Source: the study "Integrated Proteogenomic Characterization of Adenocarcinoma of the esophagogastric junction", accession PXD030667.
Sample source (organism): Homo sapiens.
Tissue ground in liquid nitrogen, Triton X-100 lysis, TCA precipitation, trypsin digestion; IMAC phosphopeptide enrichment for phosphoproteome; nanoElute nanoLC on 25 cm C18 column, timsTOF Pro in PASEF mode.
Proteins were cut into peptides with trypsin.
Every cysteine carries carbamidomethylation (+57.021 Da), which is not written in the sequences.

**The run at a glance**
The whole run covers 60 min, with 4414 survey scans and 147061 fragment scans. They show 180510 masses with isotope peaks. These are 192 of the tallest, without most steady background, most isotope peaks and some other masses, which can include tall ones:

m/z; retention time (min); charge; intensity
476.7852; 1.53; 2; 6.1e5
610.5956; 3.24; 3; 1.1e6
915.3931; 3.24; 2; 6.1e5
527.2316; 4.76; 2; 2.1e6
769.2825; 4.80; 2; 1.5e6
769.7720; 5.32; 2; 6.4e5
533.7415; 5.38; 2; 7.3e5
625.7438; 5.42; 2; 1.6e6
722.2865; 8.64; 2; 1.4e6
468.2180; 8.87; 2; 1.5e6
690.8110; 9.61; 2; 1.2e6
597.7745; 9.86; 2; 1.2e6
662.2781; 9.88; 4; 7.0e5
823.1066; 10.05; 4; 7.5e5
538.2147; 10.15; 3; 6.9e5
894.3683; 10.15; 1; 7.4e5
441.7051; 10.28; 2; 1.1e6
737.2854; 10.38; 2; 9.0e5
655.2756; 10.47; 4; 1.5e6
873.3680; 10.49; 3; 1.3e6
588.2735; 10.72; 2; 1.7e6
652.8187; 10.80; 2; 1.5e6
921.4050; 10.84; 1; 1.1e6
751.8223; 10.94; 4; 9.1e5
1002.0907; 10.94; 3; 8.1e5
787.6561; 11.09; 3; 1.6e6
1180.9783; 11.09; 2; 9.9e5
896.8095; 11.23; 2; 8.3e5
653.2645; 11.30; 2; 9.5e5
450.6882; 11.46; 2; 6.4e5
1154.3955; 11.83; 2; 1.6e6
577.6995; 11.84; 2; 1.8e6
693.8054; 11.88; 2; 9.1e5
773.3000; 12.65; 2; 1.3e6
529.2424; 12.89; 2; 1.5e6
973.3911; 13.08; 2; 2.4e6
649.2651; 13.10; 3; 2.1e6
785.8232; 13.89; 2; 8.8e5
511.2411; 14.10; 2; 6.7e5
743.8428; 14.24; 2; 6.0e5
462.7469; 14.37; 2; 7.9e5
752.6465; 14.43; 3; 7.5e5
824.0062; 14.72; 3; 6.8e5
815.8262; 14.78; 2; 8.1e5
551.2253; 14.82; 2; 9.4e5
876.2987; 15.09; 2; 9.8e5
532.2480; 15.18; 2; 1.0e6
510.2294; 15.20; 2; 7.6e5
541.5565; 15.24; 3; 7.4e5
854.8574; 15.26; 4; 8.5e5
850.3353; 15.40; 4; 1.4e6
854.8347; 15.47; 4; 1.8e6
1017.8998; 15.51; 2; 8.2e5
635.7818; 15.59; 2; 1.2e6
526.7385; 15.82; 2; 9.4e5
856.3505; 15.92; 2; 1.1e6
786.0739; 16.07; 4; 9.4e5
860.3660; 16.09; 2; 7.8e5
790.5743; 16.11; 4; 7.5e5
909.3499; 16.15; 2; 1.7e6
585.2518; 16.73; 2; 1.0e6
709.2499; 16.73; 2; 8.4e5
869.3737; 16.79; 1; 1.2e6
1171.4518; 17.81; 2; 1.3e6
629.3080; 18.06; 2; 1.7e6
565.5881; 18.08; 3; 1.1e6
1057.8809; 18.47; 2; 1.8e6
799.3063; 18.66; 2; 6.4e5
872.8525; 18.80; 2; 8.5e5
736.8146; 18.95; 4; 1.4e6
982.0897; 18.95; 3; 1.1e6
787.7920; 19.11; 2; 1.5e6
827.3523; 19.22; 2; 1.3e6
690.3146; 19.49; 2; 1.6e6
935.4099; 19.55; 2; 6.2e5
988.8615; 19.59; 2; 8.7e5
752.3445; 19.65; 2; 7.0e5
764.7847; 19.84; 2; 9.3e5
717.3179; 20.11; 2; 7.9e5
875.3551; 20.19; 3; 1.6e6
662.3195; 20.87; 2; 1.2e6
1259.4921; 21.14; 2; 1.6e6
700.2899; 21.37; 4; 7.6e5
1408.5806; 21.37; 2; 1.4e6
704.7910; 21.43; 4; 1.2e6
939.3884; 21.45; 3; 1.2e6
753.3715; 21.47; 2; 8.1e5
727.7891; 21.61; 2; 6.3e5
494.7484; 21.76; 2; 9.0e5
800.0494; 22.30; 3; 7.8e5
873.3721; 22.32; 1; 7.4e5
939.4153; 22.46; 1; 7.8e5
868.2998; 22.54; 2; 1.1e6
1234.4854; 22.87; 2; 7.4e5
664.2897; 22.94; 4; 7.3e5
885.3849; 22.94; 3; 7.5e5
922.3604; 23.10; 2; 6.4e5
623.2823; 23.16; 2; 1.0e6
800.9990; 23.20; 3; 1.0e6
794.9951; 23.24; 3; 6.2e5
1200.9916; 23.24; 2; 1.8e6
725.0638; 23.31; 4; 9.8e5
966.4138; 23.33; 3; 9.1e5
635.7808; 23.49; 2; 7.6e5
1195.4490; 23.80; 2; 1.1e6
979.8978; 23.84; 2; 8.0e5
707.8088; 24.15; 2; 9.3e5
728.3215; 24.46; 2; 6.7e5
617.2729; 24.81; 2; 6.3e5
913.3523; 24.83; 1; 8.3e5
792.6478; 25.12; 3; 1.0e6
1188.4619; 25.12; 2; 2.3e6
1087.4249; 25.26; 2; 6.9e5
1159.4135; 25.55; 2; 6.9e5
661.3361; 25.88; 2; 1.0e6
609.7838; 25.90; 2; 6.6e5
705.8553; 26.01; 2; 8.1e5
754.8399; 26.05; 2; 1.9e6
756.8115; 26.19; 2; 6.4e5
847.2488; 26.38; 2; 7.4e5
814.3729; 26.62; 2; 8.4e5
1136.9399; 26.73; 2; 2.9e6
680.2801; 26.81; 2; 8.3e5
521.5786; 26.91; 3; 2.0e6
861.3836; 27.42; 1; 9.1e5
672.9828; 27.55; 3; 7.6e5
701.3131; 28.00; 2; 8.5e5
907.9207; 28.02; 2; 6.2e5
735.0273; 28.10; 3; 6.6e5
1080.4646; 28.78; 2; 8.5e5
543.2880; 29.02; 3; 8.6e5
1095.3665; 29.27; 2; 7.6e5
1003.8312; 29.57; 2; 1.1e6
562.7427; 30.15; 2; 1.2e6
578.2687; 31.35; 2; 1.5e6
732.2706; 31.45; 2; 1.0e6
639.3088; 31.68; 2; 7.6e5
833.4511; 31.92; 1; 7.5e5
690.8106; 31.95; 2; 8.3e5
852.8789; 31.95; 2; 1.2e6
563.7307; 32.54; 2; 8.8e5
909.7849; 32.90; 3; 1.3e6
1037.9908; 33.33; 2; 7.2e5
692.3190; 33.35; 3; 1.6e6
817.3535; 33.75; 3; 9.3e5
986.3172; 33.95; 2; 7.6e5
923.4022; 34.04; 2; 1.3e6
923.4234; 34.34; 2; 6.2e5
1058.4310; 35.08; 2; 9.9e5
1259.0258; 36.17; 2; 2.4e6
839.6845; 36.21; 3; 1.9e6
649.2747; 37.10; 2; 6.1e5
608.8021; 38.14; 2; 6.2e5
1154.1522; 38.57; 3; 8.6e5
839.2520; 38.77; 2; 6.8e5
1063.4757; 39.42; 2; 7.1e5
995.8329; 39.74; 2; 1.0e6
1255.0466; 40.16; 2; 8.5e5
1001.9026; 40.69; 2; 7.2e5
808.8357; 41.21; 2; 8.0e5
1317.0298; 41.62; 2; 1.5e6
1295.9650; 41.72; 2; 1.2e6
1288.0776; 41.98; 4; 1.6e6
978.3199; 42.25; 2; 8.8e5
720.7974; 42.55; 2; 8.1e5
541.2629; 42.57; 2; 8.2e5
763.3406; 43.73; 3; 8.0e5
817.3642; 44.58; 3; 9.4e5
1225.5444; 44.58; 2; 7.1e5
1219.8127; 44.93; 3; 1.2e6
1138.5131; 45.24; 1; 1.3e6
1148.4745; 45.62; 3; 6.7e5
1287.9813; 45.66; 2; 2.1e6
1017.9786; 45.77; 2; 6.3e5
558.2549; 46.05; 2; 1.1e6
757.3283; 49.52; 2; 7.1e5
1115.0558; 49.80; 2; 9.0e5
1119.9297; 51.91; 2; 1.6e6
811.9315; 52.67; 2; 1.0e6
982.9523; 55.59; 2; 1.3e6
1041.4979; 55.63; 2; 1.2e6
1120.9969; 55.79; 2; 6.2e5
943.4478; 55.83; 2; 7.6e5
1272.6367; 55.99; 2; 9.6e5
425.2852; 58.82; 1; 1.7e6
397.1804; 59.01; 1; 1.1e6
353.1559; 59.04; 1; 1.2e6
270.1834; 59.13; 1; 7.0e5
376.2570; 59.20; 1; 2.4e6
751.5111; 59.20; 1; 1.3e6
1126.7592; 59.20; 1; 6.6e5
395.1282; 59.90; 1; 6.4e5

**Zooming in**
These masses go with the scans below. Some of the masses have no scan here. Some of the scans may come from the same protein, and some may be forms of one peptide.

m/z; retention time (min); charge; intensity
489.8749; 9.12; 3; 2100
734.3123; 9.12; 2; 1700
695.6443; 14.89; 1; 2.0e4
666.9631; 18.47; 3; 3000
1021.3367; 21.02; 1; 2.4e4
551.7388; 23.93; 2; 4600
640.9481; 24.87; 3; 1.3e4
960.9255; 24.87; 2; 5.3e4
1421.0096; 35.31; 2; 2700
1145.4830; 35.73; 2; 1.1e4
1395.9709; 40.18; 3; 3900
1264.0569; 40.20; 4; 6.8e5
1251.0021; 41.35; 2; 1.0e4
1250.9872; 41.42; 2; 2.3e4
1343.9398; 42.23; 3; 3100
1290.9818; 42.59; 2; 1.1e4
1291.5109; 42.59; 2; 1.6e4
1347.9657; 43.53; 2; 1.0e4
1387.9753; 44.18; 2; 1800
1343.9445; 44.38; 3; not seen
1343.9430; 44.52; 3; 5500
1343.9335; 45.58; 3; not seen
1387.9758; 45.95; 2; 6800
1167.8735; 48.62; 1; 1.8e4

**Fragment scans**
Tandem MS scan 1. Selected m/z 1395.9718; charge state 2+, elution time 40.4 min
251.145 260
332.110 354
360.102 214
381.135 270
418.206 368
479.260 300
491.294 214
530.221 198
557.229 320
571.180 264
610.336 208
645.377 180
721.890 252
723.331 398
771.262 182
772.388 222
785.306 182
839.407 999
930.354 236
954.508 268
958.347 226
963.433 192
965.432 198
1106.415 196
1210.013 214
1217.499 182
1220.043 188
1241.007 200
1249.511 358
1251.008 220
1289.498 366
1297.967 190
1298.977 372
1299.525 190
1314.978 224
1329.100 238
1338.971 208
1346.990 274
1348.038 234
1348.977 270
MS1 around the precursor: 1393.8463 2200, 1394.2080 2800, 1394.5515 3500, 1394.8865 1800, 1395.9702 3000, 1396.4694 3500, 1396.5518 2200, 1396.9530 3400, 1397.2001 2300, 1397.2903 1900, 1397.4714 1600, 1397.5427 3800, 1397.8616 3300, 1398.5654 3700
Matched peaks: none
Plausible peptides: unassigned

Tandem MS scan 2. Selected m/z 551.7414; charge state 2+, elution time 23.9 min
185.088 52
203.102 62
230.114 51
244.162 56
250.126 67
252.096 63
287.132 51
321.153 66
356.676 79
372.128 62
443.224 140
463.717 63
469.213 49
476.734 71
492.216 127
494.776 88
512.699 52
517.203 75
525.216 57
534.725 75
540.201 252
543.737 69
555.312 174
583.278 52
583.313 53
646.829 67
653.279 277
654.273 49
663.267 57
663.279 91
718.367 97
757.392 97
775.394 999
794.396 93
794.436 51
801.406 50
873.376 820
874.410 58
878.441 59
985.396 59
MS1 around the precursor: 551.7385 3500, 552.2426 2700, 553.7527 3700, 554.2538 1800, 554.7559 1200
Matched peaks: y2 +PK = 244.162, y4 +ES[Phospho] = 540.201, y5 +L = 653.279, y7 +GY = 873.376, b2 +TQ = 230.114, b3 +G = 287.132, y5-H3PO4 = 555.312, y6-H3PO4 = 718.367, y7-H3PO4 = 775.394, y8-H2O 2+ = 492.216
Plausible peptides:
  TQGYLES[Phospho]PK (99%)
Protein: Cyclic AMP-dependent transcription factor ATF-7 (ATF7, P17544)

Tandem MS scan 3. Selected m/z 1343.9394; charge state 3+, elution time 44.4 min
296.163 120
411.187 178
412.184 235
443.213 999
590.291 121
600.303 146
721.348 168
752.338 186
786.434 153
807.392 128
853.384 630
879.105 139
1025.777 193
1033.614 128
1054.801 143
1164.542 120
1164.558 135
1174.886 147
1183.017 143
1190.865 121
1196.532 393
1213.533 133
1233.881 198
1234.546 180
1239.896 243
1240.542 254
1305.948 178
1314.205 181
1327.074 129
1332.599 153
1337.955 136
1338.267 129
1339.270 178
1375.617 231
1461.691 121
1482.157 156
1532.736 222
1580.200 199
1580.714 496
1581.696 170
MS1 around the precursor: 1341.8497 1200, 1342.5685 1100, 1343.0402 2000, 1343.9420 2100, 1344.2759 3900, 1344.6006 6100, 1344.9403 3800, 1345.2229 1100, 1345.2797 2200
Matched peaks: y22 2+ = 1327.074, y23 2+ +P = 1375.617, y27 2+ = 1580.200, b4 = 443.213, b3-H2O = 296.163, b7-H2O = 752.338, b8-H2O = 853.384, p-H2O 3+ = 1337.955, p-NH3 3+ = 1338.267, ANPE internal = 412.184, y27 2+ M+1 = 1580.714
Plausible peptides:
  [Acetyl]-ATVEPETTPTPNPPTTEEEKTESNQEVANPEHY[Phospho]IK (40%)
  [Acetyl]-ATVEPETTPTPNPPTTEEEKTES[Phospho]NQEVANPEHYIK (10%)
The peaks do not settle the modification site.
Protein: Eukaryotic translation initiation factor 4E (EIF4E, P06730), if the peptide is right

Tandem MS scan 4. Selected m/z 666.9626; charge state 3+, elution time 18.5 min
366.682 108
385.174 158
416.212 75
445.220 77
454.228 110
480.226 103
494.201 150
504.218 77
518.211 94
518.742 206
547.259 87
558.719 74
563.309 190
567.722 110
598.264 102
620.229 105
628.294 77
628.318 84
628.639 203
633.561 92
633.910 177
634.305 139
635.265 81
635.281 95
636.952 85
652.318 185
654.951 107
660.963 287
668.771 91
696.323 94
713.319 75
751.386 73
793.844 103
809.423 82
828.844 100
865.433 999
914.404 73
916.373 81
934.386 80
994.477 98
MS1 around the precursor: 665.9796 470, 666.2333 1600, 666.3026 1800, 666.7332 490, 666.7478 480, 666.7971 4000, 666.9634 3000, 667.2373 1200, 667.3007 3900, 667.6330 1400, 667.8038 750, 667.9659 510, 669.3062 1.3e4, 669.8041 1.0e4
Matched peaks: y5 = 563.309, y7 +ST = 751.386, y9 +GG = 865.433, y10 +E = 994.477, y18 2+ = 914.404, b9 = 934.386, b11 2+ +AE = 567.722, b7-H3PO4 = 652.318, b9-H2O = 916.373, b10-H3PO4 2+ = 454.228, b10-H2O 2+ = 494.201, b11-H3PO4 2+ = 518.742, b11-H2O 2+ = 558.719, b12-H3PO4 2+ = 547.259, b16-H3PO4 2+ = 713.319, p-H3PO4 3+ = 634.305, p-H2O 3+ = 660.963
Plausible peptides:
  GNSRPGT[Phospho]PSAEGGSTSSTLR (60%)
  GNS[Phospho]RPGTPSAEGGSTSSTLR (15%)
  GNSRPGTPS[Phospho]AEGGSTSSTLR (10%)
The peaks do not settle the modification site.
Protein: General transcription factor IIF subunit 1 (GTF2F1, P35269)

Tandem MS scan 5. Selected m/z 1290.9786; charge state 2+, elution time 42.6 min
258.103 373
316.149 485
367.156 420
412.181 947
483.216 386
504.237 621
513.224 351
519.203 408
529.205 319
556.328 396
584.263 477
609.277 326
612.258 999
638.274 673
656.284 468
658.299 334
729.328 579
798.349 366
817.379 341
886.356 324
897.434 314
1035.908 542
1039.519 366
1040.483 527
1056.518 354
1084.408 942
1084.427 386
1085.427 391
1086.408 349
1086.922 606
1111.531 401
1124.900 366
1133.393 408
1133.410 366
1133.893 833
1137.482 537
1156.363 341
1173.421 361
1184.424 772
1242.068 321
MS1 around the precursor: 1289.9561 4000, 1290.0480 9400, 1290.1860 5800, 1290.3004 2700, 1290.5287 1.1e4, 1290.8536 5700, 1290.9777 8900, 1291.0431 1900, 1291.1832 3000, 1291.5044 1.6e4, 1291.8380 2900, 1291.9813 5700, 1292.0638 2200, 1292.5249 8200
Matched peaks: y4 = 504.237, y21 2+ = 1133.410, b3 +DVT = 316.149, b7 = 656.284, b9 +AA = 798.349, b11 +EL = 1040.483, b12 +A = 1111.531, y10-H3PO4 = 1156.363, y21-H3PO4 2+ = 1084.427, y21-NH3 2+ = 1124.900, b7-H2O = 638.274, PGDAA internal = 412.181, PGDAAA internal = 483.216
Plausible peptides:
  DVTPGDAAAELATDGDS[Phospho]DT[Phospho]DEEAR (50%)
  DVTPGDAAAELAT[Phospho]DGDS[Phospho]DTDEEAR (30%)
  DVTPGDAAAELAT[Phospho]DGDSDT[Phospho]DEEAR (5%)
The peaks do not settle the modification site.
Protein: EF-hand and coiled-coil domain-containing protein 1 (EFCC1, Q9HA90)

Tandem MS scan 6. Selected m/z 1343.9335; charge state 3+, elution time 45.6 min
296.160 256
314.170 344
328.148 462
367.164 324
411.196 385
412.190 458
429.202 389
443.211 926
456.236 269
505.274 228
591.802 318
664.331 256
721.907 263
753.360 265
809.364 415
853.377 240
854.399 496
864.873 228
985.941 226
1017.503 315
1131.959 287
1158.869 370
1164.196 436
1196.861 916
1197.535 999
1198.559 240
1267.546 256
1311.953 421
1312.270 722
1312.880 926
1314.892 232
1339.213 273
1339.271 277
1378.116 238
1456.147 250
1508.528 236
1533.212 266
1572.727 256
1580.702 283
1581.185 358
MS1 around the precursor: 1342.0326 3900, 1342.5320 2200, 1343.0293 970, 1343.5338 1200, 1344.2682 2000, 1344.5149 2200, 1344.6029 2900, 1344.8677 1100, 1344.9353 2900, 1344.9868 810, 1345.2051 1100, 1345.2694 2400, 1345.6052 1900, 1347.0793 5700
Matched peaks: y11 2+ = 664.331, b3 +[Acetyl]-ATV = 314.170, b4 +E = 443.211, y10-NH3 2+ = 591.802, b3-H2O = 296.160, b8-H2O = 853.377
Plausible peptides:
  [Acetyl]-ATVEPETTPT[Phospho]PNPPTTEEEKTESNQEVANPEHYIK (15%)
  [Acetyl]-ATVEPETTPTPNPPTTEEEKTESNQEVANPEHY[Phospho]IK (10%)
  [Acetyl]-ATVEPETT[Phospho]PTPNPPTTEEEKTESNQEVANPEHYIK (10%)
  [Acetyl]-ATVEPETTPTPNPPTTEEEKTES[Phospho]NQEVANPEHYIK (10%)
The peaks do not settle the modification site.
Protein: Eukaryotic translation initiation factor 4E (EIF4E, P06730), if the peptide is right

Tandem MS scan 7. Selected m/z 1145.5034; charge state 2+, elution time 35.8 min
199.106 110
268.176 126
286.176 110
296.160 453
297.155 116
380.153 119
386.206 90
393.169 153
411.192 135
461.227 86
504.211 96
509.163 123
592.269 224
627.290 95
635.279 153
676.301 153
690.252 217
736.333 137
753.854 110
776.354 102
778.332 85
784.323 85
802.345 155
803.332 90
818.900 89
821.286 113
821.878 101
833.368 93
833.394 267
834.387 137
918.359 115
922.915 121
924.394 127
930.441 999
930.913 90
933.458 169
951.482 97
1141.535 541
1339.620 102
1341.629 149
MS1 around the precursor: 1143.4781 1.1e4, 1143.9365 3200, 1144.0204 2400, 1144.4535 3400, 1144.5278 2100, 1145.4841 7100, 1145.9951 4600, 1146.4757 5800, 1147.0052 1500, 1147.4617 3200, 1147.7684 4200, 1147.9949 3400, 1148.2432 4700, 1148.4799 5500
Matched peaks: y5 = 635.279, y6 +T = 736.333, y7 +P = 833.394, y8 +P = 930.441, y10 +PN = 1141.535, y12 +PT = 1339.620, y16 2+ = 924.394, y14-H2O 2+ = 802.345, b3-H2O = 296.160, a3 = 286.176, PT internal = 199.106, PETT[Phospho] internal = 509.163
Plausible peptides:
  [Acetyl]-ATVEPETT[Phospho]PTPNPPTTEEEK (70%)
  [Acetyl]-ATVEPET[Phospho]TPTPNPPTTEEEK (15%)
The peaks do not settle the modification site.
Protein: Eukaryotic translation initiation factor 4E (EIF4E, P06730)

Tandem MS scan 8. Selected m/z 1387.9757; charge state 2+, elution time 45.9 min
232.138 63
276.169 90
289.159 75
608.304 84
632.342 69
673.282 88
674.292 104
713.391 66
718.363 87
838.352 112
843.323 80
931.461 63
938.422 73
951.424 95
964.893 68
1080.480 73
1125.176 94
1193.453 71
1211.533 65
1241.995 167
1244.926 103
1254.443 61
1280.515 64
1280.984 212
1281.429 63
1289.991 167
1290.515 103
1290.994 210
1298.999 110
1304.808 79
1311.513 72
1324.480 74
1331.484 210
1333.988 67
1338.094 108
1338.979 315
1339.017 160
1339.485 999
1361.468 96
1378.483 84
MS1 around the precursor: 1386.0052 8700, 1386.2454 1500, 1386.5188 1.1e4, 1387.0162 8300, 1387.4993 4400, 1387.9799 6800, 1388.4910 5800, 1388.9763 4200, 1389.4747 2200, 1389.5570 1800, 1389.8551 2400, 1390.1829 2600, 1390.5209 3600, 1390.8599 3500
Matched peaks: y2 +GR = 232.138, y3 +G = 289.159, b5 = 608.304, b7 +DD = 838.352, b8 +L = 951.424, b9 +E = 1080.480, b10 +M = 1211.533, y7-H3PO4 = 673.282, b11-H2O = 1280.515, p-H3PO4 2+ = 1338.979
Plausible peptides:
  IHDLEDDLEMSS[Phospho]DAS[Phospho]DAS[Phospho]GEEGGR (35%)
  IHDLEDDLEMS[Phospho]S[Phospho]DASDAS[Phospho]GEEGGR (25%)
  IHDLEDDLEMS[Phospho]SDAS[Phospho]DAS[Phospho]GEEGGR (20%)
  IHDLEDDLEMS[Phospho]S[Phospho]DAS[Phospho]DASGEEGGR (5%)
The peaks do not settle the modification site.
Protein: General transcription factor IIF subunit 1 (GTF2F1, P35269)

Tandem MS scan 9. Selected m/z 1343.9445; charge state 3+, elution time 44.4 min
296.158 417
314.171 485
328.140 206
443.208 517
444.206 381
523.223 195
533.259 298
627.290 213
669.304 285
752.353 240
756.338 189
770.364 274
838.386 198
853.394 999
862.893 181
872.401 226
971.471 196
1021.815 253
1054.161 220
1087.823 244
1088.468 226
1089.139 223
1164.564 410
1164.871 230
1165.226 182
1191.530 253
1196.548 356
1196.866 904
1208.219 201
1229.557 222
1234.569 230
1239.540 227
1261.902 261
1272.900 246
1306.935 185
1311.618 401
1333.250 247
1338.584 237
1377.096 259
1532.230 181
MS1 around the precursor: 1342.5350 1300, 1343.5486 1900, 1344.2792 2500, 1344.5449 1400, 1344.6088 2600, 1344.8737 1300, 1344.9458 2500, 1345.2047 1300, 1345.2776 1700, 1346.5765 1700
Matched peaks: b3 +[Acetyl]-ATV = 314.171, b4 +E = 443.208, b6 +PE = 669.304, b7 +T = 770.364, y21-H3PO4 2+ = 1229.557, b3-H2O = 296.158, b7-H2O = 752.353, b8-H2O = 853.394
Plausible peptides:
  [Acetyl]-ATVEPETTPTPNPPTTEEEKTES[Phospho]NQEVANPEHYIK (15%)
  [Acetyl]-ATVEPETTPTPNPPTTEEEKTESNQEVANPEHY[Phospho]IK (10%)
  [Acetyl]-ATVEPETT[Phospho]PTPNPPTTEEEKTESNQEVANPEHYIK (5%)
  [Acetyl]-ATVEPETTPTPNPPTTEEEKT[Phospho]ESNQEVANPEHYIK (5%)
The peaks do not settle the modification site.
Protein: Eukaryotic translation initiation factor 4E (EIF4E, P06730), if the peptide is right

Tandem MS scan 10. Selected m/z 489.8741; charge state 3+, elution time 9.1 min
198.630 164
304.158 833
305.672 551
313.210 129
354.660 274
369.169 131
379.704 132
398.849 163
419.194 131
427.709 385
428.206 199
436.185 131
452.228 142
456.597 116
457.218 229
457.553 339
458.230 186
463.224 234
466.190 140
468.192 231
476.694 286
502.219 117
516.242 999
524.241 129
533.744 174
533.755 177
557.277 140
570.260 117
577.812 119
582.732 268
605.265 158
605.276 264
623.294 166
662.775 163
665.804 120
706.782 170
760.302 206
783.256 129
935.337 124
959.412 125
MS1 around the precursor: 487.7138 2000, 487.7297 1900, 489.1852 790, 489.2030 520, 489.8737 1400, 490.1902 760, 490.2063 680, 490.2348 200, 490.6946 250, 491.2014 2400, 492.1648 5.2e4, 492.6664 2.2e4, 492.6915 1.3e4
Matched peaks: y2 +ER = 304.158, y4 +PD = 516.242, y6 +ED = 760.302, b2 +RR = 313.210, b5 2+ +T[Phospho]VD = 354.660, b7 2+ +ED = 476.694, b9 2+ +PD = 582.732, b5-H3PO4 2+ = 305.672, b7-H3PO4 2+ = 427.709, b9-H3PO4 2+ = 533.744, p-H3PO4 3+ = 457.218, p-H3PO4 3+ M+1 = 457.553
Plausible peptides:
  RRT[Phospho]VDEDPDER (99%)
Protein: Cyclic AMP-dependent transcription factor ATF-7 (ATF7, P17544)

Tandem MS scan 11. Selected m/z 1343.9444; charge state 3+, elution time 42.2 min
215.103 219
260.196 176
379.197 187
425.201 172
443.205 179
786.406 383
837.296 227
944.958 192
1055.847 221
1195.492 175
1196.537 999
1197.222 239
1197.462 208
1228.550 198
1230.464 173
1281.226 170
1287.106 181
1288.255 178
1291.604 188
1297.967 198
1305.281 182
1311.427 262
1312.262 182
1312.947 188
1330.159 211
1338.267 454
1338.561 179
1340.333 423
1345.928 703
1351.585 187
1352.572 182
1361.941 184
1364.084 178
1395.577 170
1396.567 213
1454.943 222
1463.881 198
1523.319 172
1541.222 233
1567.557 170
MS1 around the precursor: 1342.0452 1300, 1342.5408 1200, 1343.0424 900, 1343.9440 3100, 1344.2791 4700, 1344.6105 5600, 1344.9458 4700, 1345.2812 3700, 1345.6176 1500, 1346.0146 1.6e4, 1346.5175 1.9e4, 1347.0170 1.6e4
Matched peaks: y2 +IK = 260.196, y6 = 786.406, y22 2+ = 1287.106, b2 +[Acetyl]-AT = 215.103, b4 +VE = 443.205, b4-H2O = 425.201, p-NH3 3+ = 1338.267
Plausible peptides:
  [Acetyl]-ATVEPETTPT[Phospho]PNPPTTEEEKTESNQEVANPEHYIK (30%)
  [Acetyl]-ATVEPETT[Phospho]PTPNPPTTEEEKTESNQEVANPEHYIK (20%)
The peaks do not settle the modification site.
Protein: Eukaryotic translation initiation factor 4E (EIF4E, P06730), if the peptide is right

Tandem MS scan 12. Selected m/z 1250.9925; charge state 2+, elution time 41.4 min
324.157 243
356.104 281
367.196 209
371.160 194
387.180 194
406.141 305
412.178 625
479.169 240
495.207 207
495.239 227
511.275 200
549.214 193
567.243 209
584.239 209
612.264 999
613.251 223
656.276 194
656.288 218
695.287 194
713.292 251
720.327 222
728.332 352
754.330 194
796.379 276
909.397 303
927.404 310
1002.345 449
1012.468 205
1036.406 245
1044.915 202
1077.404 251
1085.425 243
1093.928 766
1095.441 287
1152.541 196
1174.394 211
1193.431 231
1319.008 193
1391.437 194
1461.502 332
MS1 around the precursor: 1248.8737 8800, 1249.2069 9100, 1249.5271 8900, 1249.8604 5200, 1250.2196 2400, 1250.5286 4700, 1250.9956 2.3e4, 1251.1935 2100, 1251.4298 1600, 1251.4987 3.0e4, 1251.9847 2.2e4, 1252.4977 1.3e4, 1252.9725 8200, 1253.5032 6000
Matched peaks: y6 = 720.327, y8 +S[Phospho]D = 1002.345, y10 +GD = 1174.394, y13 +ATD = 1461.502, y20 2+ = 1044.915, b7 = 656.288, b10 +AAE = 927.404, b6-H2O = 567.243, b10-H2O = 909.397, TPGD internal = 371.160
Plausible peptides:
  DVTPGDAAAELATDGDS[Phospho]DTDEEAR (65%)
  DVTPGDAAAELATDGDSDT[Phospho]DEEAR (20%)
The peaks do not settle the modification site.
Protein: EF-hand and coiled-coil domain-containing protein 1 (EFCC1, Q9HA90)

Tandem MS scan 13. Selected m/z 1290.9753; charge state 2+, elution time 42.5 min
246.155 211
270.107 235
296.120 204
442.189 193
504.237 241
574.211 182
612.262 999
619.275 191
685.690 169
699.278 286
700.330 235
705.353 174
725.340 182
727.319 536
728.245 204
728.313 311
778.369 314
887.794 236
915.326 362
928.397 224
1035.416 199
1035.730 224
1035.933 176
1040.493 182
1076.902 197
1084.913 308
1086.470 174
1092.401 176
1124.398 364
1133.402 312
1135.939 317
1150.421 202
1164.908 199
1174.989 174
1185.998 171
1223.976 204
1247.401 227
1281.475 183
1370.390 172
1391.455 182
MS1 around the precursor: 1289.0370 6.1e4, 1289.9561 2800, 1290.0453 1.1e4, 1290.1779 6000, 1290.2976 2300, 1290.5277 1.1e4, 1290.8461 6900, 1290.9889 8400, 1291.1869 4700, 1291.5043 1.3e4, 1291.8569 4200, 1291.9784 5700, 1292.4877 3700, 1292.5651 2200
Matched peaks: y2 +AR = 246.155, y4 +EE = 504.237, y5 +D = 619.275, y21 2+ = 1133.402, b8 = 727.319, b11 +AEL = 1040.493, y21-H2O 2+ = 1124.398, PGD internal = 270.107
Plausible peptides:
  DVTPGDAAAELAT[Phospho]DGDS[Phospho]DTDEEAR (55%)
  DVTPGDAAAELATDGDS[Phospho]DT[Phospho]DEEAR (20%)
  DVTPGDAAAELAT[Phospho]DGDSDT[Phospho]DEEAR (15%)
The peaks do not settle the modification site.
Protein: EF-hand and coiled-coil domain-containing protein 1 (EFCC1, Q9HA90)

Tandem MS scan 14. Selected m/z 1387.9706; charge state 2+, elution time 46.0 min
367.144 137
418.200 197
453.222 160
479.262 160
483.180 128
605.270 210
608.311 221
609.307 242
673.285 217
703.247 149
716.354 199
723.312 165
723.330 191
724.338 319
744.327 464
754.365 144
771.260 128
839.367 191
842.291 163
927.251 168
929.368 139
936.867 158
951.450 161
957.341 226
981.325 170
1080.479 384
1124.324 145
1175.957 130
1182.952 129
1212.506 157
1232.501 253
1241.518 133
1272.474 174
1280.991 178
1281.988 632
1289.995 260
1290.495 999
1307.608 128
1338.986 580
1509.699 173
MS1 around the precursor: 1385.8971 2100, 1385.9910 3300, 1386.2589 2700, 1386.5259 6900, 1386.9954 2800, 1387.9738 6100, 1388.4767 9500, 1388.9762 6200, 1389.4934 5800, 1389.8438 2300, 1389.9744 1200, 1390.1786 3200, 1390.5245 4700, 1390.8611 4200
Matched peaks: y4 = 418.200, y7 +S[Phospho]GE = 771.260, y8 +A = 842.291, y9 +D = 957.341, y10 +S[Phospho] = 1124.324, b4 = 479.262, b5 +E = 608.311, b6 +D = 723.330, b8 +DL = 951.450, b9 +E = 1080.479, y7-H3PO4 = 673.285, y8-H3PO4 = 744.327, p-H3PO4 2+ = 1338.986
Plausible peptides:
  IHDLEDDLEMSS[Phospho]DAS[Phospho]DAS[Phospho]GEEGGR (35%)
  IHDLEDDLEMS[Phospho]S[Phospho]DASDAS[Phospho]GEEGGR (35%)
  IHDLEDDLEMS[Phospho]SDAS[Phospho]DAS[Phospho]GEEGGR (15%)
The peaks do not settle the modification site.
Protein: General transcription factor IIF subunit 1 (GTF2F1, P35269)

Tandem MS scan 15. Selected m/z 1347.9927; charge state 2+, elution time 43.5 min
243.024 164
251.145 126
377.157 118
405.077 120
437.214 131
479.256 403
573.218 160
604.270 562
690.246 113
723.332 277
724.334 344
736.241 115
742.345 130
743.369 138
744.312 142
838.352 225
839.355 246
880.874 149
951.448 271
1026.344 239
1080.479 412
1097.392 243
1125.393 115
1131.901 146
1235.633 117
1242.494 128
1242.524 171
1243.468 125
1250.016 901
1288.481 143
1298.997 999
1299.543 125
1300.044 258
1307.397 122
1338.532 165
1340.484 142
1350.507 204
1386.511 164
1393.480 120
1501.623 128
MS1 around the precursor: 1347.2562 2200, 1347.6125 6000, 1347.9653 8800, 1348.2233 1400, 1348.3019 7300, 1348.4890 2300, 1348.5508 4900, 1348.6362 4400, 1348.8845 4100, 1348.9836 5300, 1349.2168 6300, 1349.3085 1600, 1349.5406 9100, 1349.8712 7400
Matched peaks: y6 = 604.270, b2 +IH = 251.145, b4 +DL = 479.256, b6 +ED = 723.332, b7 +D = 838.352, b8 +L = 951.448, b9 +E = 1080.479, y8-H3PO4 = 744.312, y10-H3PO4 = 1026.344, y11-H3PO4 = 1097.392, p-H3PO4 2+ = 1298.997
Plausible peptides:
  IHDLEDDLEMSSDAS[Phospho]DAS[Phospho]GEEGGR (85%)
Protein: General transcription factor IIF subunit 1 (GTF2F1, P35269)

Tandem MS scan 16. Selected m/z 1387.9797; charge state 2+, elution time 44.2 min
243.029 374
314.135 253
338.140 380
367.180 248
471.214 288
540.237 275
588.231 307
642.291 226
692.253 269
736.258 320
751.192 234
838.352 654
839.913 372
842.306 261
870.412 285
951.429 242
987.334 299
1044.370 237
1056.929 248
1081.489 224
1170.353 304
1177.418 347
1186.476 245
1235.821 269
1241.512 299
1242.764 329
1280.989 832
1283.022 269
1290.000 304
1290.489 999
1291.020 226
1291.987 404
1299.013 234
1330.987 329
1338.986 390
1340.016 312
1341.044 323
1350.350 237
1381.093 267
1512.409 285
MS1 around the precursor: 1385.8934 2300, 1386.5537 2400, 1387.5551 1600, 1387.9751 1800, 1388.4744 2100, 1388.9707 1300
Matched peaks: none
Plausible peptides: none found

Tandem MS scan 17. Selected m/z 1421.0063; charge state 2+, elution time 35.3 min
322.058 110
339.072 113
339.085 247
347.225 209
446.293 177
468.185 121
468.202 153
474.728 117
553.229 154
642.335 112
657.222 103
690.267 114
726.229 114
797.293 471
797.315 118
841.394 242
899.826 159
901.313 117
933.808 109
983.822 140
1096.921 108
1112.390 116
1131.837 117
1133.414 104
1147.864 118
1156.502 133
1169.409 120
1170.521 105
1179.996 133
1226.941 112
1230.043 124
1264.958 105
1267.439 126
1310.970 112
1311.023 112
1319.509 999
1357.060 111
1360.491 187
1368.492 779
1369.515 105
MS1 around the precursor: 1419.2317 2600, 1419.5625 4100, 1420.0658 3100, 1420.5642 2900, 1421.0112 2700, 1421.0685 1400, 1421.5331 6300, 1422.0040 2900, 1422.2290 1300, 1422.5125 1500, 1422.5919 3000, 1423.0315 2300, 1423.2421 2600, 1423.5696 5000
Matched peaks: none
Plausible peptides: unknown

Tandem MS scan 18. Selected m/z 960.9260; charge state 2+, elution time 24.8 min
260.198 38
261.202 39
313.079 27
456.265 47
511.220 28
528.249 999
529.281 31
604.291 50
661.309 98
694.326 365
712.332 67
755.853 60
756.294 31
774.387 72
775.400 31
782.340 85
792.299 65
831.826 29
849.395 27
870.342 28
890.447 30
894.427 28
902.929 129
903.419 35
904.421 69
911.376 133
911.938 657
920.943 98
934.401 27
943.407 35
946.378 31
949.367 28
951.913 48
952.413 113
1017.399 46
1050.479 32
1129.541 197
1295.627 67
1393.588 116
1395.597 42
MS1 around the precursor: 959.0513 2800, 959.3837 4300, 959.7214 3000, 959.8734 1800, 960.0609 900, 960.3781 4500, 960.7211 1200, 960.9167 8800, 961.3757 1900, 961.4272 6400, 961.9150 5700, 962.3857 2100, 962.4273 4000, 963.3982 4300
Matched peaks: y2 +LK = 260.198, y6 = 604.291, y7 +G = 661.309, y8 +L = 774.387, y12 = 1129.541, y14 +PS[Phospho] = 1393.588, b4 = 528.249, b6 +PS[Phospho] = 792.299, b8 +PG = 946.378, y14-H3PO4 = 1295.627, b4-NH3 = 511.220, b6-H3PO4 = 694.326, b16-H3PO4 2+ = 782.340, p-H3PO4 2+ = 911.938, p-H2O 2+ = 951.913, p-NH3 2+ = 952.413
Plausible peptides:
  RQQDPS[Phospho]PGSNLGGGDDLK (90%)
Protein: Isoform 2 of Core-binding factor subunit beta (CBFB, Q13951-2)

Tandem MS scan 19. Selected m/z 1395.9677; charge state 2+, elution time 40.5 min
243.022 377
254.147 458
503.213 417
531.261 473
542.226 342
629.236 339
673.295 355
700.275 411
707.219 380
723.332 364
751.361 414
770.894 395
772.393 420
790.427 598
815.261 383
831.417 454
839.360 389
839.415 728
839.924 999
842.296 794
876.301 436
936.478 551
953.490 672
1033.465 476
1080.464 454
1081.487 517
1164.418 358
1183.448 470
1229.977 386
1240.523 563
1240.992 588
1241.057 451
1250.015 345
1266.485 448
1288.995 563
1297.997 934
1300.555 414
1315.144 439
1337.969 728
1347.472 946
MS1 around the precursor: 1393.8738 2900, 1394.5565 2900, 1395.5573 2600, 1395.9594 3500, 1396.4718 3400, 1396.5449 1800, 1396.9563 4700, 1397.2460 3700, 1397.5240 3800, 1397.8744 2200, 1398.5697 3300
Matched peaks: y8 = 842.296, b6 = 723.332, b9 +DLE = 1080.464, y7-H3PO4 = 673.295, y21-H3PO4 2+ = 1164.418
Plausible peptides:
  IHDLEDDLEM[Oxidation]SS[Phospho]DAS[Phospho]DAS[Phospho]GEEGGR (25%)
  IHDLEDDLEM[Oxidation]S[Phospho]S[Phospho]DASDAS[Phospho]GEEGGR (10%)
  IHDLEDDLEM[Oxidation]S[Phospho]SDAS[Phospho]DAS[Phospho]GEEGGR (10%)
The peaks do not settle the modification site.
Protein: General transcription factor IIF subunit 1 (GTF2F1, P35269), if the peptide is right

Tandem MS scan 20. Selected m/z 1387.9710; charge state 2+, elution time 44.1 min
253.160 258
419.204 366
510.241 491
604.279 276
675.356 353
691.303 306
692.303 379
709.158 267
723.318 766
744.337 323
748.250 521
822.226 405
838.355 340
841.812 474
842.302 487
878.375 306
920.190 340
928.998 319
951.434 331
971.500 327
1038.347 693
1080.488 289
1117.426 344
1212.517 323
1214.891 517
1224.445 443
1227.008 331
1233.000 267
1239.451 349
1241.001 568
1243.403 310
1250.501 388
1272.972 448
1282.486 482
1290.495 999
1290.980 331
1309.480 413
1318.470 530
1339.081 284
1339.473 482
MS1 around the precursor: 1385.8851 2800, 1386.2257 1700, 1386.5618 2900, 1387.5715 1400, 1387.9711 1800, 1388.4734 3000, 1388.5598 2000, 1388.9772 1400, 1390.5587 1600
Matched peaks: y6 = 604.279, y8 +AS[Phospho] = 842.302, b6 = 723.318, b7 +D = 838.355, b8 +L = 951.434, b9 +E = 1080.488, y8-H3PO4 = 744.337
Plausible peptides:
  IHDLEDDLEMS[Phospho]S[Phospho]DASDAS[Phospho]GEEGGR (20%)
  IHDLEDDLEMSS[Phospho]DAS[Phospho]DAS[Phospho]GEEGGR (15%)
  IHDLEDDLEMS[Phospho]S[Phospho]DAS[Phospho]DASGEEGGR (10%)
  IHDLEDDLEMS[Phospho]SDAS[Phospho]DAS[Phospho]GEEGGR (5%)
The peaks do not settle the modification site.
Protein: General transcription factor IIF subunit 1 (GTF2F1, P35269), if the peptide is right

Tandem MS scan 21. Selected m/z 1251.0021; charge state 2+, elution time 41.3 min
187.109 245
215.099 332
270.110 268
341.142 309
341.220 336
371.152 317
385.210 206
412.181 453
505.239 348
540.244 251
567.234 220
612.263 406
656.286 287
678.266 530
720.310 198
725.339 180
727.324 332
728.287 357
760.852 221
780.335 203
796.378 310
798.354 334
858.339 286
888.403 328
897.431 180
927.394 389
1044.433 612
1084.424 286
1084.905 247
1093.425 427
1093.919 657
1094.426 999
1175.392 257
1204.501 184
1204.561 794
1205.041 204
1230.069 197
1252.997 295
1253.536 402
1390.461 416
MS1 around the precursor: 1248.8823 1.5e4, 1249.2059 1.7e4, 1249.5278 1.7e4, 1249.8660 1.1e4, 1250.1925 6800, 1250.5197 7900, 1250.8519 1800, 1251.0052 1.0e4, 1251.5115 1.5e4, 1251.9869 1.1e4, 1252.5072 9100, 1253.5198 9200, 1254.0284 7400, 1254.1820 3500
Matched peaks: y6 = 720.310, y10 = 1094.426, y12 +T[Phospho]D = 1390.461, y21 2+ = 1093.425, b2 +DV = 215.099, b7 = 656.286, b8 +A = 727.324, b9 +A = 798.354, b10 +E = 927.394, y21-H3PO4 2+ = 1044.433, y21-H2O 2+ = 1084.424, y21-NH3 2+ = 1084.905, b6-H2O = 567.234, a2 = 187.109, PGD internal = 270.110, PGDA internal = 341.142, TPGD internal = 371.152, PGDAA internal = 412.181, y21 2+ M+1 = 1093.919
Plausible peptides:
  DVTPGDAAAELAT[Phospho]DGDSDTDEEAR (75%)
  DVTPGDAAAELATDGDS[Phospho]DTDEEAR (10%)
The peaks do not settle the modification site.
Protein: EF-hand and coiled-coil domain-containing protein 1 (EFCC1, Q9HA90)

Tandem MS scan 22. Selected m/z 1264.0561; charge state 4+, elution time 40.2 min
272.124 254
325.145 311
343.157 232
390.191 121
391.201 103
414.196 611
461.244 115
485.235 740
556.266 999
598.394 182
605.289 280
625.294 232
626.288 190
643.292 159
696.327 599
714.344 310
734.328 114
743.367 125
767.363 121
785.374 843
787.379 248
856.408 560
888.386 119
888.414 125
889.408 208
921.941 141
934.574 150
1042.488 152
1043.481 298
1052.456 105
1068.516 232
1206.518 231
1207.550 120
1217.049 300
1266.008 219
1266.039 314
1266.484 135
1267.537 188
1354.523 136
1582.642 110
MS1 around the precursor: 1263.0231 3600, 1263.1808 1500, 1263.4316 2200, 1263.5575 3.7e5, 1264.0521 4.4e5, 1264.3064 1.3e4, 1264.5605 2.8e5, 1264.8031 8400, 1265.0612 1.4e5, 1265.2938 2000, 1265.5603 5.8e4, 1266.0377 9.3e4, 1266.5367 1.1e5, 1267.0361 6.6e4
Matched peaks: none
Plausible peptides: no reliable match

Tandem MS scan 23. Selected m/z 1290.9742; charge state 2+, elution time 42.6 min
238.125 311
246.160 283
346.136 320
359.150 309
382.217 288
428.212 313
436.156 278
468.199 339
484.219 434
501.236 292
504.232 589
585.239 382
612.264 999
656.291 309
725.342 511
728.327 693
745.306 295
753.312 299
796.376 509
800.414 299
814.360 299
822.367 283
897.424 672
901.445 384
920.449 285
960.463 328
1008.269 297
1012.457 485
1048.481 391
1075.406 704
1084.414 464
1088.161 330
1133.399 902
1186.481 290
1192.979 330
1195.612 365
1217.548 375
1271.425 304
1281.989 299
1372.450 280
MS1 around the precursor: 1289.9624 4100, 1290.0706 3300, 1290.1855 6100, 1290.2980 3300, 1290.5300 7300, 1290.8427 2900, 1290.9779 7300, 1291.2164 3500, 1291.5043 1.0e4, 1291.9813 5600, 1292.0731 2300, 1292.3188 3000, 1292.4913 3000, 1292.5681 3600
Matched peaks: y2 +AR = 246.160, y4 +EE = 504.232, y21 2+ = 1133.399, b7 = 656.291, y11-H3PO4 = 1271.425, y12-H3PO4 = 1372.450, y21-H3PO4 2+ = 1084.414, p-H2O 2+ = 1281.989
Plausible peptides:
  DVTPGDAAAELATDGDS[Phospho]DT[Phospho]DEEAR (45%)
  DVTPGDAAAELAT[Phospho]DGDS[Phospho]DTDEEAR (35%)
  DVTPGDAAAELAT[Phospho]DGDSDT[Phospho]DEEAR (5%)
The peaks do not settle the modification site.
Protein: EF-hand and coiled-coil domain-containing protein 1 (EFCC1, Q9HA90)

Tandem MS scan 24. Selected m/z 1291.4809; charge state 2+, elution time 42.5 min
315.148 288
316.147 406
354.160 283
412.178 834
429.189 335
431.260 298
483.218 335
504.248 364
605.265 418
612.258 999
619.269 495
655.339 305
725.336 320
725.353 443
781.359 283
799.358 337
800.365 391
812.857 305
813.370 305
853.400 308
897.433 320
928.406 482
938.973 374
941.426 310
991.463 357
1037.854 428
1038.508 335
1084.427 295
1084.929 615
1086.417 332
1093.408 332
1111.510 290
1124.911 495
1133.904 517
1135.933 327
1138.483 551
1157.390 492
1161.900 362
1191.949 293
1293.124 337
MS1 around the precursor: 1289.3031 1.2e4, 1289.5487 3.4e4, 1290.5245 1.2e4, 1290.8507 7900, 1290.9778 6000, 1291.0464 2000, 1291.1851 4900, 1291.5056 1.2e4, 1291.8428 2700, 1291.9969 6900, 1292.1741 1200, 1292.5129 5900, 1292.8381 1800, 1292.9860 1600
Matched peaks: y4 = 504.248, y5 +D = 619.269, b3 +DVT = 316.147, b12 = 1111.510, y21-H3PO4 2+ = 1084.427, y21-NH3 2+ = 1124.911, y21-H3PO4 2+ M+1 = 1084.929
Plausible peptides:
  DVTPGDAAAELAT[Phospho]DGDS[Phospho]DTDEEAR picked at isotope +1 (35%)
  DVTPGDAAAELATDGDS[Phospho]DT[Phospho]DEEAR picked at isotope +1 (5%)
The peaks do not settle the modification site.
Protein: EF-hand and coiled-coil domain-containing protein 1 (EFCC1, Q9HA90), if the peptide is right

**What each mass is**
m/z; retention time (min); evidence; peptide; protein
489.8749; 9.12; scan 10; RRT[Phospho]VDEDPDER; ATF7
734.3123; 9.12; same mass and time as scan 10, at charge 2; RRT[Phospho]VDEDPDER; ATF7
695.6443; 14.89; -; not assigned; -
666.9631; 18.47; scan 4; GNSRPGT[Phospho]PSAEGGSTSSTLR (site uncertain); GTF2F1
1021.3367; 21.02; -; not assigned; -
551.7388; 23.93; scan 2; TQGYLES[Phospho]PK; ATF7
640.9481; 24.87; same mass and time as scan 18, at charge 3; RQQDPS[Phospho]PGSNLGGGDDLK; CBFB
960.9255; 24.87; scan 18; RQQDPS[Phospho]PGSNLGGGDDLK; CBFB
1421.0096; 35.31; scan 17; not assigned; -
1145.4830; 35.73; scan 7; [Acetyl]-ATVEPETT[Phospho]PTPNPPTTEEEK (site uncertain); EIF4E
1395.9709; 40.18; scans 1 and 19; IHDLEDDLEM[Oxidation]SS[Phospho]DAS[Phospho]DAS[Phospho]GEEGGR (only a guess); GTF2F1, if the peptide is right
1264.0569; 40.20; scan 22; not assigned; -
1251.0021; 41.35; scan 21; DVTPGDAAAELAT[Phospho]DGDSDTDEEAR (site uncertain); EFCC1
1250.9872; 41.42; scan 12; DVTPGDAAAELATDGDS[Phospho]DTDEEAR (site uncertain); EFCC1
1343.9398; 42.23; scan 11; [Acetyl]-ATVEPETTPT[Phospho]PNPPTTEEEKTESNQEVANPEHYIK (only a guess); EIF4E, if the peptide is right
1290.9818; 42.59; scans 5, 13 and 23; DVTPGDAAAELAT[Phospho]DGDS[Phospho]DTDEEAR (site uncertain); EFCC1
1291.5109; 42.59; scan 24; DVTPGDAAAELAT[Phospho]DGDS[Phospho]DTDEEAR picked at isotope +1 (only a guess); EFCC1, if the peptide is right
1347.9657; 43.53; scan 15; IHDLEDDLEMSSDAS[Phospho]DAS[Phospho]GEEGGR; GTF2F1
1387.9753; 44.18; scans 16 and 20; IHDLEDDLEMS[Phospho]S[Phospho]DASDAS[Phospho]GEEGGR (only a guess); GTF2F1, if the peptide is right
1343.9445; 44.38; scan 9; [Acetyl]-ATVEPETTPTPNPPTTEEEKTES[Phospho]NQEVANPEHYIK (only a guess); EIF4E, if the peptide is right
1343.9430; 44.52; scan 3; [Acetyl]-ATVEPETTPTPNPPTTEEEKTESNQEVANPEHY[Phospho]IK (only a guess); EIF4E, if the peptide is right
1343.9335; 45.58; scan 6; [Acetyl]-ATVEPETTPT[Phospho]PNPPTTEEEKTESNQEVANPEHYIK (only a guess); EIF4E, if the peptide is right
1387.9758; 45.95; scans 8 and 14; IHDLEDDLEMSS[Phospho]DAS[Phospho]DAS[Phospho]GEEGGR (site uncertain); GTF2F1
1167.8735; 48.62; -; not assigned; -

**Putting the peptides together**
- Scans 2 and 10: 2 peptides of Cyclic AMP-dependent transcription factor ATF-7 (ATF7, P17544). These scans cover residues 324-334 and 407-415 of its 483 residues.
- Scans 4, 8, 14 and 15: 2 peptides of General transcription factor IIF subunit 1 (GTF2F1, P35269). These scans cover residues 207-230 and 383-402 of its 517 residues. Scans 19 and 20 may belong here too.